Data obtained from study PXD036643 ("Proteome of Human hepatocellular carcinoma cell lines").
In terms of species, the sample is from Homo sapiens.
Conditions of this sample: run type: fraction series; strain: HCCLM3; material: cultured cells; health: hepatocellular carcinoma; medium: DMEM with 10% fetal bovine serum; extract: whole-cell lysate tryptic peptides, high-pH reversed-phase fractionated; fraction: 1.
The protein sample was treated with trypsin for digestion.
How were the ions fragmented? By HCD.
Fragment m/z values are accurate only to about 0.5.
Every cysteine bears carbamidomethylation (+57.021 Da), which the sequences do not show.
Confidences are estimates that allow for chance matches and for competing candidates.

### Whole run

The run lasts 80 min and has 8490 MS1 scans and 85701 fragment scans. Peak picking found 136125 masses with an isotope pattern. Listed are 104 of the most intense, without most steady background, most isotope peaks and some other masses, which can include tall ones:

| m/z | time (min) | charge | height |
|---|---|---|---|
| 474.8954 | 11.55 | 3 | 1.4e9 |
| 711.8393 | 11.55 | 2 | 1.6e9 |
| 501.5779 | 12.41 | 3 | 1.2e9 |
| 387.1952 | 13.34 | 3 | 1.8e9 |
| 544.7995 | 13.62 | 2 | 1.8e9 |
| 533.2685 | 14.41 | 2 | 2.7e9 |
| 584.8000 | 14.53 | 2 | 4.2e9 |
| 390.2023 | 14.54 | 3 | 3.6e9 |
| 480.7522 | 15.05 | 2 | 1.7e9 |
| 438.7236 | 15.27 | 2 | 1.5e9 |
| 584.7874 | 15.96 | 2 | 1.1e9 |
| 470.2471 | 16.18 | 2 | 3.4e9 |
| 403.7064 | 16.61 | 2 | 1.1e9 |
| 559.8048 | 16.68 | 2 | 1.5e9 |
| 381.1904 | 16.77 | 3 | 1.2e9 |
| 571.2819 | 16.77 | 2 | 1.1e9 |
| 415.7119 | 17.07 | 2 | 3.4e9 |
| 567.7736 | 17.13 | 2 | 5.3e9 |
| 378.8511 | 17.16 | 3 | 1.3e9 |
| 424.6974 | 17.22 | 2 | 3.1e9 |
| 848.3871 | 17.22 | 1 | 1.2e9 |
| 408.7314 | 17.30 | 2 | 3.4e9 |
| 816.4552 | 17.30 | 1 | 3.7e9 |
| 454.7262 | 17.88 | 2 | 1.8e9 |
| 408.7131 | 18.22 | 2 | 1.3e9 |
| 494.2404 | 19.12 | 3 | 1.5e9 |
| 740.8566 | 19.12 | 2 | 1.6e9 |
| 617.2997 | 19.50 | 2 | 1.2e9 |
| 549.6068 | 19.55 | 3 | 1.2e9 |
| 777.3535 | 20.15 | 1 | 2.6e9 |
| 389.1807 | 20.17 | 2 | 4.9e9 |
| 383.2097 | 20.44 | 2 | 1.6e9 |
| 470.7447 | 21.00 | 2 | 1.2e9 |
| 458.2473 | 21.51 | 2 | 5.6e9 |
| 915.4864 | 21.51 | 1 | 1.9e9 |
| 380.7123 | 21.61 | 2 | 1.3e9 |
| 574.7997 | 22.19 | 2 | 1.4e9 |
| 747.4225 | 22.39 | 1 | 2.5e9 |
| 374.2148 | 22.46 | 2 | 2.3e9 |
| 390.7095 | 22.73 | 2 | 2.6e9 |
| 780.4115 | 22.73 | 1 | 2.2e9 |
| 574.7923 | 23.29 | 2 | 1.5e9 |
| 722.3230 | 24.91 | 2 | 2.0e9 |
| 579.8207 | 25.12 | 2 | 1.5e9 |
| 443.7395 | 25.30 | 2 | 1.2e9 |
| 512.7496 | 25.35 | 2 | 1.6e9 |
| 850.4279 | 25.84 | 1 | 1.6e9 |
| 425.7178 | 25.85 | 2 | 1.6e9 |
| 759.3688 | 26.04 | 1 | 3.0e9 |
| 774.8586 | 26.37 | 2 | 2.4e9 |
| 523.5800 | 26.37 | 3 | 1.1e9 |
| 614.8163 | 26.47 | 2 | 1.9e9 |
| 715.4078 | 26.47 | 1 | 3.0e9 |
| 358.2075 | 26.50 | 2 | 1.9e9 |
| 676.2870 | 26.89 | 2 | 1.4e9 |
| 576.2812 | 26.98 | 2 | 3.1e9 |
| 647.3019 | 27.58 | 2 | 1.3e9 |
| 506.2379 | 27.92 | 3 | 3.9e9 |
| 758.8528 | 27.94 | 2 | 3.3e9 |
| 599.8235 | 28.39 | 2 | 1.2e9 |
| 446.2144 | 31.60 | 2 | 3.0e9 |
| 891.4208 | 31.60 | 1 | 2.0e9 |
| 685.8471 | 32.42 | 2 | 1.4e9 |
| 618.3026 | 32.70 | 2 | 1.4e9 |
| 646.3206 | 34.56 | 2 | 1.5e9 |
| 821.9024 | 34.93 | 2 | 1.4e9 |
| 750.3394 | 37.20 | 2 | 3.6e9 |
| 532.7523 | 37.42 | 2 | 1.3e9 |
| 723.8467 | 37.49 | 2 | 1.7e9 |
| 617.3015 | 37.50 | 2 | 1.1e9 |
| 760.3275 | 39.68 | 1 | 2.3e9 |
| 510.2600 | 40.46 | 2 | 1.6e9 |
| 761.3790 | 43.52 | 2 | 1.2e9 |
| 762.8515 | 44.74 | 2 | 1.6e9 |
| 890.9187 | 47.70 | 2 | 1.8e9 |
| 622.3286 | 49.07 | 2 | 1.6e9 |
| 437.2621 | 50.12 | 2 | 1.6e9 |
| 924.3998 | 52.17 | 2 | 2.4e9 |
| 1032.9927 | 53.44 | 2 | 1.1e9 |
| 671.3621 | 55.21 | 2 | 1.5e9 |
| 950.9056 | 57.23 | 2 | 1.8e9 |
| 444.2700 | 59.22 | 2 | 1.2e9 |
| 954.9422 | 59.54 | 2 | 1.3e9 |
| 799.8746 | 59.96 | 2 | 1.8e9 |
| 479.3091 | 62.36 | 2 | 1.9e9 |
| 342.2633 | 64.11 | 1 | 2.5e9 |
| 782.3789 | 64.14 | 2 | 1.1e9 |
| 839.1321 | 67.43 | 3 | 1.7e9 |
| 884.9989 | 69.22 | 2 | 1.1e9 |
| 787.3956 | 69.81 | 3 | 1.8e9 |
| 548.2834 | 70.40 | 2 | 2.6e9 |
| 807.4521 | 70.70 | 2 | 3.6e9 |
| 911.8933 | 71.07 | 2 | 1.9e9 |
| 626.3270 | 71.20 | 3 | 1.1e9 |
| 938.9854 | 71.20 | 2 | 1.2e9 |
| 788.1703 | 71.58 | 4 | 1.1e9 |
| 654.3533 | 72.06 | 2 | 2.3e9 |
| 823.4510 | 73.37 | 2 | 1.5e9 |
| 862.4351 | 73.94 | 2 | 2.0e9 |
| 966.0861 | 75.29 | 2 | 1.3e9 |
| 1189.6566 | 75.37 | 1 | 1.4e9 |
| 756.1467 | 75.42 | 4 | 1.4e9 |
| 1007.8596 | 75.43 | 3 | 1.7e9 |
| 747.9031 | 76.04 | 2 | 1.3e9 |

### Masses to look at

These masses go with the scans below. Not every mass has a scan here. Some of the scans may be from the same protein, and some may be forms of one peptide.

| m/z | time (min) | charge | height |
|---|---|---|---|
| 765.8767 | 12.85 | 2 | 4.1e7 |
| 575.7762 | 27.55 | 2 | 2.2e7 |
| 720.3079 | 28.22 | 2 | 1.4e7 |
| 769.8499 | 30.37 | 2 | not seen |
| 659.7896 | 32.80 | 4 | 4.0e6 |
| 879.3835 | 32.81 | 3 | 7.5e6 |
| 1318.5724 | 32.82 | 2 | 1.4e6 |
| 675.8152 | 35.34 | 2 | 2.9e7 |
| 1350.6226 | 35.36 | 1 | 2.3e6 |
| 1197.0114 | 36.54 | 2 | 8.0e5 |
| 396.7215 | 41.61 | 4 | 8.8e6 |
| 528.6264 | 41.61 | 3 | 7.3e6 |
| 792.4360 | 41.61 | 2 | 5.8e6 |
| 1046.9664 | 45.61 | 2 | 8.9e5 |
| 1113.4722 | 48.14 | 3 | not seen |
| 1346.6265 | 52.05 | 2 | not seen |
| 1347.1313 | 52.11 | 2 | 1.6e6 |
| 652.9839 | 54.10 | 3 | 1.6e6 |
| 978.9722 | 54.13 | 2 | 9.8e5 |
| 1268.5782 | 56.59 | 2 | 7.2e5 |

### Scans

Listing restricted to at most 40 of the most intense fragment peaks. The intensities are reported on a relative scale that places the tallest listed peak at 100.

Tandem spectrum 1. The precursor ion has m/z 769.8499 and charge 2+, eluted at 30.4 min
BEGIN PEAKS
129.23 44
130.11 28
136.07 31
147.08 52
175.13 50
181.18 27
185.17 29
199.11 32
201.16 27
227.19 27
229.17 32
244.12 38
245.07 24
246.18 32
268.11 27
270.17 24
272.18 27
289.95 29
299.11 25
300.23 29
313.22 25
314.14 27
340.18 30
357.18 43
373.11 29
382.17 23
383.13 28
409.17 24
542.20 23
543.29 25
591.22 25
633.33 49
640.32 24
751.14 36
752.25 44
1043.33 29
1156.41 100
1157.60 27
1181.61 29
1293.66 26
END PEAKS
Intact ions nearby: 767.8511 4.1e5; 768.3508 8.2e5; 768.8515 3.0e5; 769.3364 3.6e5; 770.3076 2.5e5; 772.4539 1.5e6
Match: IDESSLTGESDHVK and a sodium ion in place of a proton (+21.982 Da), position not fixed by the fragments
Probability: 40%
Other possibilities: none found
From: Plasma membrane calcium-transporting ATPase 1 (ATP2B1, P20020) (or a close relative), if the peptide is right
Matched peaks: {"1156.41": "b11+", "147.08": "y1+", "129.23": "y1-H2O+", "246.18": "y2+", "229.17": "b2+", "340.18": "b3-H2O+", "1181.61": "y11+", "383.13": "y3+", "201.16": "a2+", "1157.60": "b11+ isotope", "1293.66": "b12+ or y12-NH3+", "591.22": "y11++"}

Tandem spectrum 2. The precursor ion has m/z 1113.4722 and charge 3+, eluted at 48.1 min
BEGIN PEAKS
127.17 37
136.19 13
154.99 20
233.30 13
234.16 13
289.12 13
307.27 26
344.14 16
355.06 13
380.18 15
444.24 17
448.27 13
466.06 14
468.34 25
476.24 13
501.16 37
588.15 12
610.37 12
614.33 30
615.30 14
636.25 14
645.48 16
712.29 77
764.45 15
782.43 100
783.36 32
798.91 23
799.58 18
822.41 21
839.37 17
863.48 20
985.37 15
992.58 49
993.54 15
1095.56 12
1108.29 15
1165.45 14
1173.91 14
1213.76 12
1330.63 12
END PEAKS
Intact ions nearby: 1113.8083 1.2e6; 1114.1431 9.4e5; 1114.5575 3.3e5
Match: GPPQQHGHHNEFDDEFEDDDPLPAIGHCK
Probability: 99%
Other possibilities: none found
From: Formin-binding protein 1-like (FNBP1L, Q5T0N5)
Matched peaks: {"782.43": "y7+", "992.58": "y9+", "127.17": "a2+", "501.16": "y4+", "783.36": "y7+ isotope", "614.33": "y5+", "307.27": "y2+", "822.41": "b8-NH3+", "154.99": "b2+", "863.48": "b15++", "444.24": "y3+", "839.37": "b8+", "645.48": "b6+", "764.45": "y7-H2O+", "380.18": "b4+", "993.54": "y9+ isotope", "1173.91": "b20++", "615.30": "y5+ isotope", "234.16": "b3-H2O+", "289.12": "y2-H2O+", "448.27": "y8++", "610.37": "b11++"}

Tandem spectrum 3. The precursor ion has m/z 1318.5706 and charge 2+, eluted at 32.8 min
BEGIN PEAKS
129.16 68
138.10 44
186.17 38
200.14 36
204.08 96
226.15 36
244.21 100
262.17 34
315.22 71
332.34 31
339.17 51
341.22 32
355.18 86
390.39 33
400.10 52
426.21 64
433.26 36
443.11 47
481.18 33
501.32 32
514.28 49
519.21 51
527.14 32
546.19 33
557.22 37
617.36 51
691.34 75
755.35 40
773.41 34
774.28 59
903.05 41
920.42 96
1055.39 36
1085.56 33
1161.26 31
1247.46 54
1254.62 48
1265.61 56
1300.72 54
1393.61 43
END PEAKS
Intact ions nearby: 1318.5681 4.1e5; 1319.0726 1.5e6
Match: AQDGAAMEMQPLKSEEGGDGDEKDK
Probability: 99%
Other possibilities: none found
From: Plasma membrane calcium-transporting ATPase 1 (ATP2B1, P20020)
Matched peaks: {"920.42": "y9+", "355.18": "b4-NH3+", "691.34": "y6+", "315.22": "b3+", "129.16": "y1-H2O+", "426.21": "b5-NH3+", "774.28": "b8+", "1265.61": "y12+", "519.21": "y4+", "514.28": "b6+", "443.11": "b5+", "1393.61": "y13+", "200.14": "b2+", "262.17": "y2+", "390.39": "y3+"}

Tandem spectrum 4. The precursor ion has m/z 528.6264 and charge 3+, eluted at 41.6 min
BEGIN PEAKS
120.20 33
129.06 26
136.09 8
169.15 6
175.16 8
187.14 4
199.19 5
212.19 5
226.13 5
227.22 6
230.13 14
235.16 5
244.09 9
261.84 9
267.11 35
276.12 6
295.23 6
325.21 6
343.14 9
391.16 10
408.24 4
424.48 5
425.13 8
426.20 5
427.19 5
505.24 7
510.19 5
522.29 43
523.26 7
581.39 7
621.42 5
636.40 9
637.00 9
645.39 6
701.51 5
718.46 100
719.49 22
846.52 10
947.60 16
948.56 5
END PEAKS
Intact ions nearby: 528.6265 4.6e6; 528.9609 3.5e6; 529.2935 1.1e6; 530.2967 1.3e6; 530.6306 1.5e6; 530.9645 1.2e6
Match: FFQDVTKPVPHLR
Probability: 99%
Other possibilities: none found
From: Cyclin-dependent kinase 2 (CDK2, P24941)
Matched peaks: {"718.46": "y6+", "522.29": "y4+", "267.11": "a2+", "120.20": "immonium F", "719.49": "y6+ isotope", "947.60": "y8+", "846.52": "y7+", "261.84": "y4++", "636.40": "y11-H2O++", "175.16": "y1+", "505.24": "y4-NH3+", "581.39": "y10++", "523.26": "y4+ isotope", "295.23": "b2+", "645.39": "y11++", "948.56": "y8+ isotope", "621.42": "y5+", "408.24": "y3-NH3+"}

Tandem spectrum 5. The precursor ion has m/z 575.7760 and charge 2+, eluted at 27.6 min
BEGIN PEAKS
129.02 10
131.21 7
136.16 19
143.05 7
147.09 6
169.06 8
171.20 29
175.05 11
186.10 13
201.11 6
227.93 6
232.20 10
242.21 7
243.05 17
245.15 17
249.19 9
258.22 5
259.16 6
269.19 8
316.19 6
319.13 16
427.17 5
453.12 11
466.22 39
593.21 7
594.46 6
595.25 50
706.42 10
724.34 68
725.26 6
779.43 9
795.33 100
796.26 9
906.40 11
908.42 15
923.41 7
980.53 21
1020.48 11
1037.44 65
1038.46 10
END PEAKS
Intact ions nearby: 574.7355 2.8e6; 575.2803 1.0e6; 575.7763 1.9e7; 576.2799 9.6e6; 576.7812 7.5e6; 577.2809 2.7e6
Match: LGGQAEEFSGR
Probability: 99%
Other possibilities: none found
From: Cytochrome P450 2S1 (CYP2S1, Q96SQ9)
Matched peaks: {"795.33": "y7+", "724.34": "y6+", "1037.44": "y10+", "595.25": "y5+", "466.22": "y4+", "171.20": "b2+", "980.53": "y9+", "319.13": "y3+", "906.40": "y8-NH3+", "1020.48": "y10-NH3+", "175.05": "y1+", "1038.46": "y10+ isotope", "232.20": "y2+", "796.26": "y7+ isotope", "923.41": "y8+", "143.05": "a2+", "725.26": "y6+ isotope", "427.17": "b5+"}

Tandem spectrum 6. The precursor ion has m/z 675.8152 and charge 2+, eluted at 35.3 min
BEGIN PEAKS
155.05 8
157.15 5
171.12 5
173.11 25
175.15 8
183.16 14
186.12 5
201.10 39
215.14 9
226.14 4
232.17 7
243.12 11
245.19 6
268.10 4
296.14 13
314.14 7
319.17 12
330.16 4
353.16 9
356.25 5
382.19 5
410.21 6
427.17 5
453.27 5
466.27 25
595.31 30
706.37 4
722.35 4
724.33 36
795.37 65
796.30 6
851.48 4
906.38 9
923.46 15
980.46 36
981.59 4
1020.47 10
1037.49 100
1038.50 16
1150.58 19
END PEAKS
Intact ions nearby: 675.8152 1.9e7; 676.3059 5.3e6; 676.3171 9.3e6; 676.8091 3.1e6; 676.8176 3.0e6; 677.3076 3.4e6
Against scan 5, this peptide measures about 200.08 Da heavier. The peaks in common include scan 5's y3+, y4+, y5+, y6+, y7+, y8+, y9+ and y10+.
Match: EALGGQAEEFSGR
Probability: 99%
Other possibilities: none found
From: Cytochrome P450 2S1 (CYP2S1, Q96SQ9)
Matched peaks: {"1037.49": "y10+", "795.37": "y7+", "201.10": "b2+", "724.33": "y6+", "980.46": "y9+", "595.31": "y5+", "466.27": "y4+", "173.11": "a2+", "1150.58": "y11+", "1038.50": "y10+ isotope", "923.46": "y8+", "183.16": "b2-H2O+", "296.14": "b3-H2O+", "319.17": "y3+", "1020.47": "y10-NH3+", "906.38": "y8-NH3+", "353.16": "b4-H2O+", "215.14": "y2-NH3+", "175.15": "y1+", "314.14": "b3+", "232.17": "y2+", "796.30": "y7+ isotope", "410.21": "b5-H2O+", "157.15": "y1-H2O+", "453.27": "y8-H2O++", "981.59": "y9+ isotope", "706.37": "y6-H2O+"}

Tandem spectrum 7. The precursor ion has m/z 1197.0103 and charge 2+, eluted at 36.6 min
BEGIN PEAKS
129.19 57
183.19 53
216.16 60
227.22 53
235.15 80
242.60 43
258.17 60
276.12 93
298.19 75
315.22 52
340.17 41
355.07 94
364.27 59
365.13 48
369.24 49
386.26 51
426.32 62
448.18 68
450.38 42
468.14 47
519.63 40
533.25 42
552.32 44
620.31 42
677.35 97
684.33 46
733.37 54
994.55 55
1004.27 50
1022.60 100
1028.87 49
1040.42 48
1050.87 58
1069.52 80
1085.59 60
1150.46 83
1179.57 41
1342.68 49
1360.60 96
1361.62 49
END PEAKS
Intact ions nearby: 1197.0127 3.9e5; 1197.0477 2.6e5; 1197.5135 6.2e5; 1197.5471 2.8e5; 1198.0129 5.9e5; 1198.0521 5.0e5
Compared with scan 3, this peptide measures about 243.12 Da lighter. Shared peaks include that scan's b3+. Shifted by that mass: scan 3's y4+ to 276.12 (y2+ here), y6+ to 448.18 (y4+ here), y9+ to 677.35 (y7+ here), y13+ to 1150.46 (y11+ here).
Match: AQDGAAMEMQPLKSEEGGDGDEK
Probability: 90%
Other possibilities: none found
From: Plasma membrane calcium-transporting ATPase 1 (ATP2B1, P20020)
Matched peaks: {"677.35": "y7+", "1360.60": "y13+", "355.07": "b4-NH3+", "276.12": "y2+", "1150.46": "y11+", "448.18": "y4+", "315.22": "b3+", "1361.62": "y13+ isotope", "1040.42": "y20++", "620.31": "y6+"}

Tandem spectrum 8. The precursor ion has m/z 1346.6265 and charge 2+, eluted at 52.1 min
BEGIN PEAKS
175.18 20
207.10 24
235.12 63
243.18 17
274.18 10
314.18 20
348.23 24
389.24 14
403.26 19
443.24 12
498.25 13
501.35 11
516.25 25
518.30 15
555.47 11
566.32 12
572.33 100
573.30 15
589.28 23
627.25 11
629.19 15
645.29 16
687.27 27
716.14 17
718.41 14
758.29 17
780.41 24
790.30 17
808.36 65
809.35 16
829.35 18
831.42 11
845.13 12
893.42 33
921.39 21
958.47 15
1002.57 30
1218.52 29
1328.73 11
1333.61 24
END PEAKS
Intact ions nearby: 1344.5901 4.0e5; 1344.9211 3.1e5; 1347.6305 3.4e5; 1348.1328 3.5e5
Match: IEDSEPHIPLIDDTDAEDDAPTKR
Probability: 90%
Other possibilities: none found
From: Plasma membrane calcium-transporting ATPase 1 (ATP2B1, P20020)
Matched peaks: {"572.33": "y5+", "808.36": "b7+", "893.42": "a8+", "1002.57": "y9+", "1218.52": "y11+", "687.27": "y6+", "1333.61": "y12+", "780.41": "a7+", "921.39": "b8+", "175.18": "y1+", "790.30": "b7-H2O+", "243.18": "b2+", "809.35": "b7+ isotope", "573.30": "y5+ isotope", "501.35": "y4+"}

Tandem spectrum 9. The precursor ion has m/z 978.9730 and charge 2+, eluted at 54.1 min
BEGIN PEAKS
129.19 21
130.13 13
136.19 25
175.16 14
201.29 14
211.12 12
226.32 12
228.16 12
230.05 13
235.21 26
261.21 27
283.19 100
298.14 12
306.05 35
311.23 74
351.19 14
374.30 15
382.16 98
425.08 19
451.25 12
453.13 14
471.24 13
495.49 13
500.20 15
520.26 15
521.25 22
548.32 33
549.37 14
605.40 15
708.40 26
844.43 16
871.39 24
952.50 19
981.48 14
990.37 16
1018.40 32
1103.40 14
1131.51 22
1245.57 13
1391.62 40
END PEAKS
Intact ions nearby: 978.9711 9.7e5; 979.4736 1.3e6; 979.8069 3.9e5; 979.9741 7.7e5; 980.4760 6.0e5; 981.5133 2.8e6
Match: FYAALPGQQHCYFLNK
Probability: 99%
Other possibilities: none found
From: Mediator of RNA polymerase II transcription subunit 1 (MED1, Q15648)
Matched peaks: {"283.19": "a2+", "382.16": "b3+", "311.23": "b2+", "1391.62": "y11+", "548.32": "b5-H2O+", "261.21": "y2+", "136.19": "immonium Y", "521.25": "y4+", "129.19": "y1-H2O+", "844.43": "y6+", "374.30": "y3+", "453.13": "b4+", "981.48": "y7+", "549.37": "b5-H2O+ isotope", "1245.57": "a11+"}

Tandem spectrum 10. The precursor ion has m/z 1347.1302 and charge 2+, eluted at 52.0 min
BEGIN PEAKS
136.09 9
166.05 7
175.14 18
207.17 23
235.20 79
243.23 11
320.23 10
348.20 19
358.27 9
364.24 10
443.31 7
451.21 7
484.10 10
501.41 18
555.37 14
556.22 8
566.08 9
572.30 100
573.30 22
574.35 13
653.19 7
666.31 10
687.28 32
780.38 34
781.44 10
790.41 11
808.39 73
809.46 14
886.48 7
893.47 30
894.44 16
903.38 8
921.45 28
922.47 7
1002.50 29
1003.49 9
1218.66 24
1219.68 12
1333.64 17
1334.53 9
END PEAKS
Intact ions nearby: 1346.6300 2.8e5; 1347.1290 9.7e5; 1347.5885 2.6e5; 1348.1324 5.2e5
Match: IEDSEPHIPLIDDTDAEDDAPTKR at M+1
Probability: 99%
Other possibilities: none found
From: Plasma membrane calcium-transporting ATPase 1 (ATP2B1, P20020)
Matched peaks: {"572.30": "y5+", "808.39": "b7+", "780.38": "a7+", "687.28": "y6+", "893.47": "a8+", "1002.50": "y9+", "921.45": "b8+", "1218.66": "y11+", "573.30": "y5+ isotope", "175.14": "y1+", "501.41": "y4+", "1333.64": "y12+", "555.37": "y5-NH3+", "809.46": "b7+ isotope", "1219.68": "y11+ isotope", "790.41": "b7-H2O+", "243.23": "b2+", "1003.49": "y9+ isotope", "1334.53": "y12+ isotope", "358.27": "b3+", "903.38": "b8-H2O+", "922.47": "b8+ isotope", "653.19": "b6-H2O+", "886.48": "y16++"}

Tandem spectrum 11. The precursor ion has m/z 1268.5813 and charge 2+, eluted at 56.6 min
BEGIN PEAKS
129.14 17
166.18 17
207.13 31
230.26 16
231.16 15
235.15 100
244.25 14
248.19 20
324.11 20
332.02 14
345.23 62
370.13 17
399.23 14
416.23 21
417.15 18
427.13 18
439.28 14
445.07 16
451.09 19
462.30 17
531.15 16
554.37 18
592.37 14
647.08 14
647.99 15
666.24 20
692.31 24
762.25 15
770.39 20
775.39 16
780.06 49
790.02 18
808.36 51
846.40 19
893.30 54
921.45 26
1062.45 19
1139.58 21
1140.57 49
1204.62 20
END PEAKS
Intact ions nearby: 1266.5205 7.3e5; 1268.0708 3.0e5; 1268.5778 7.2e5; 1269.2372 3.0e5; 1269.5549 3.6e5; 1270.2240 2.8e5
Relative to scan 8, this peptide measures about 156.09 Da lighter. Recurring here: scan 8's b7+ and b8+. Shifted by that mass: scan 8's y4+ to 345.23 (y3+ here), y5+ to 416.23 (y4+ here), y6+ to 531.15 (y5+ here), y9+ to 846.40 (y8+ here), y11+ to 1062.45 (y10+ here).
Match: IEDSEPHIPLIDDTDAEDDAPTK
Probability: 99%
Other possibilities: none found
From: Plasma membrane calcium-transporting ATPase 1 (ATP2B1, P20020)
Matched peaks: {"345.23": "y3+", "808.36": "b7+", "921.45": "b8+", "416.23": "y4+", "248.19": "y2+", "846.40": "y8+", "1062.45": "y10+", "427.13": "b4-H2O+", "129.14": "y1-H2O+", "230.26": "y2-H2O+", "531.15": "y5+", "775.39": "y7+", "445.07": "b4+", "647.08": "y12++", "399.23": "y4-NH3+"}

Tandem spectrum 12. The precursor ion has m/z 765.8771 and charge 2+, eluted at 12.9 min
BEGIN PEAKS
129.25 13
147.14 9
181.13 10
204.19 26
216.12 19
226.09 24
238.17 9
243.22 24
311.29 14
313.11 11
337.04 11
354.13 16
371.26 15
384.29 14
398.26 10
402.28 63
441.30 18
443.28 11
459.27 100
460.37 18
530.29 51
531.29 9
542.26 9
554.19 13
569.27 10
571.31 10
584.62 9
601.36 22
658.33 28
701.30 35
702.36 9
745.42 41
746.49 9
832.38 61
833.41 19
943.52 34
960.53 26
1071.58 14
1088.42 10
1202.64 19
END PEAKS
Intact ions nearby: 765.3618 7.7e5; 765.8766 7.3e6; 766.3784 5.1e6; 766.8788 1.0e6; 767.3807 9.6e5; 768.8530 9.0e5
Match: LSQNQQSSGAAGPTGK
Probability: 99%
Other possibilities: none found
From: Luc7-like protein 3 (LUC7L3, O95232)
Matched peaks: {"459.27": "y5+", "402.28": "y4+", "832.38": "y10+", "530.29": "y6+", "745.42": "y9+", "943.52": "y11-NH3+", "658.33": "y8+", "204.19": "y2+", "960.53": "y11+", "601.36": "y7+", "833.41": "y10+ isotope", "1202.64": "y13+", "441.30": "y5-H2O+", "460.37": "y5+ isotope", "311.29": "b3-H2O+", "1071.58": "y12-NH3+", "384.29": "y4-H2O+", "554.19": "b5-NH3+", "443.28": "b4+", "571.31": "b5+", "1088.42": "y12+", "531.29": "y6+ isotope", "147.14": "y1+", "746.49": "y9+ isotope"}

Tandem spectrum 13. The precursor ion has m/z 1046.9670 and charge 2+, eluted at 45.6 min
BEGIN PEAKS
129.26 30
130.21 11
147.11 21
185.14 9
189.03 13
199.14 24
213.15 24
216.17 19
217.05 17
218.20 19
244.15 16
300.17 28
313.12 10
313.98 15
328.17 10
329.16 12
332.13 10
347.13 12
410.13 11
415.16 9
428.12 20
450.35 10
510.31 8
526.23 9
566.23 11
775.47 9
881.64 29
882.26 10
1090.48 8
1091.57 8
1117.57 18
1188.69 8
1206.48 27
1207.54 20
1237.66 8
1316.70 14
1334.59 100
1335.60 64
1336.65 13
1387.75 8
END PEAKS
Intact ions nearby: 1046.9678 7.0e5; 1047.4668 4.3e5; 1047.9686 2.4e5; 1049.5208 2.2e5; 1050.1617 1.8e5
Match: DTDPDSKPFSLQETYEAK and a sodium ion in place of a proton (+21.982 Da), position not fixed by the fragments
Probability: 90%
Other possibilities: none found
From: Septin-11 (SEPTIN11, Q9NVA2) (or a close relative)
Matched peaks: {"1334.59": "y11+", "1335.60": "y11+ isotope", "129.26": "y1-H2O+", "881.64": "y15++", "199.14": "b2-H2O+", "147.11": "y1+", "218.20": "y2+", "217.05": "b2+", "313.98": "b3-H2O+", "189.03": "a2+", "347.13": "y3+", "329.16": "y3-H2O+", "332.13": "b3+", "526.23": "b5-H2O+", "775.47": "y13++", "1237.66": "y10+", "510.31": "y4+", "1090.48": "y9+ or b10+"}

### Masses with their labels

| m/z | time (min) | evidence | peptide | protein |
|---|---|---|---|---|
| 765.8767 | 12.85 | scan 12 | LSQNQQSSGAAGPTGK | LUC7L3 |
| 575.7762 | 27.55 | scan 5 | LGGQAEEFSGR | CYP2S1 |
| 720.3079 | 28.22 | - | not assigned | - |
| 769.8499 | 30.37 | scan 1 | IDESSLTGESDHVK with a sodium ion in place of a proton (+21.982 Da) (unlocalised) (only a guess) | ATP2B1 (or a close relative), if the peptide is right |
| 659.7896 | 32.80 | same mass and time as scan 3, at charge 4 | AQDGAAMEMQPLKSEEGGDGDEKDK | ATP2B1 |
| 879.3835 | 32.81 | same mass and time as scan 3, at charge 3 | AQDGAAMEMQPLKSEEGGDGDEKDK | ATP2B1 |
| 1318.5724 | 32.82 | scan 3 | AQDGAAMEMQPLKSEEGGDGDEKDK | ATP2B1 |
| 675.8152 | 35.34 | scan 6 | EALGGQAEEFSGR | CYP2S1 |
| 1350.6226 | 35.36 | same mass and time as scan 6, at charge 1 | EALGGQAEEFSGR | CYP2S1 |
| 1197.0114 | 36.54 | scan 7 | AQDGAAMEMQPLKSEEGGDGDEK | ATP2B1 |
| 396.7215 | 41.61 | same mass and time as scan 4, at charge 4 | FFQDVTKPVPHLR | CDK2 |
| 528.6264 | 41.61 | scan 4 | FFQDVTKPVPHLR | CDK2 |
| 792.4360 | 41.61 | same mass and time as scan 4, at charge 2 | FFQDVTKPVPHLR | CDK2 |
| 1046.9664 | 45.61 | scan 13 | DTDPDSKPFSLQETYEAK plus a sodium ion in place of a proton (+21.982 Da), site not determined | SEPTIN11 (or a close relative) |
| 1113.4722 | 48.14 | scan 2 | GPPQQHGHHNEFDDEFEDDDPLPAIGHCK | FNBP1L |
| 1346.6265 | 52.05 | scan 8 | IEDSEPHIPLIDDTDAEDDAPTKR | ATP2B1 |
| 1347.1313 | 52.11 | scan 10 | IEDSEPHIPLIDDTDAEDDAPTKR at M+1 | ATP2B1 |
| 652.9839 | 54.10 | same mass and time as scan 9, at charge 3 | FYAALPGQQHCYFLNK | MED1 |
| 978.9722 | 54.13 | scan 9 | FYAALPGQQHCYFLNK | MED1 |
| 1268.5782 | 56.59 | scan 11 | IEDSEPHIPLIDDTDAEDDAPTK | ATP2B1 |

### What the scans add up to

- Scans 3, 7, 8, 10 and 11: 4 peptides of Plasma membrane calcium-transporting ATPase 1 (ATP2B1, P20020). These scans cover residues 325-349 and 1152-1175 of its 1220 residues. Scan 1 may belong here too.
- Scans 5 and 6: 2 peptides of Cytochrome P450 2S1 (CYP2S1, Q96SQ9). These scans cover residues 89-101 of its 504 residues.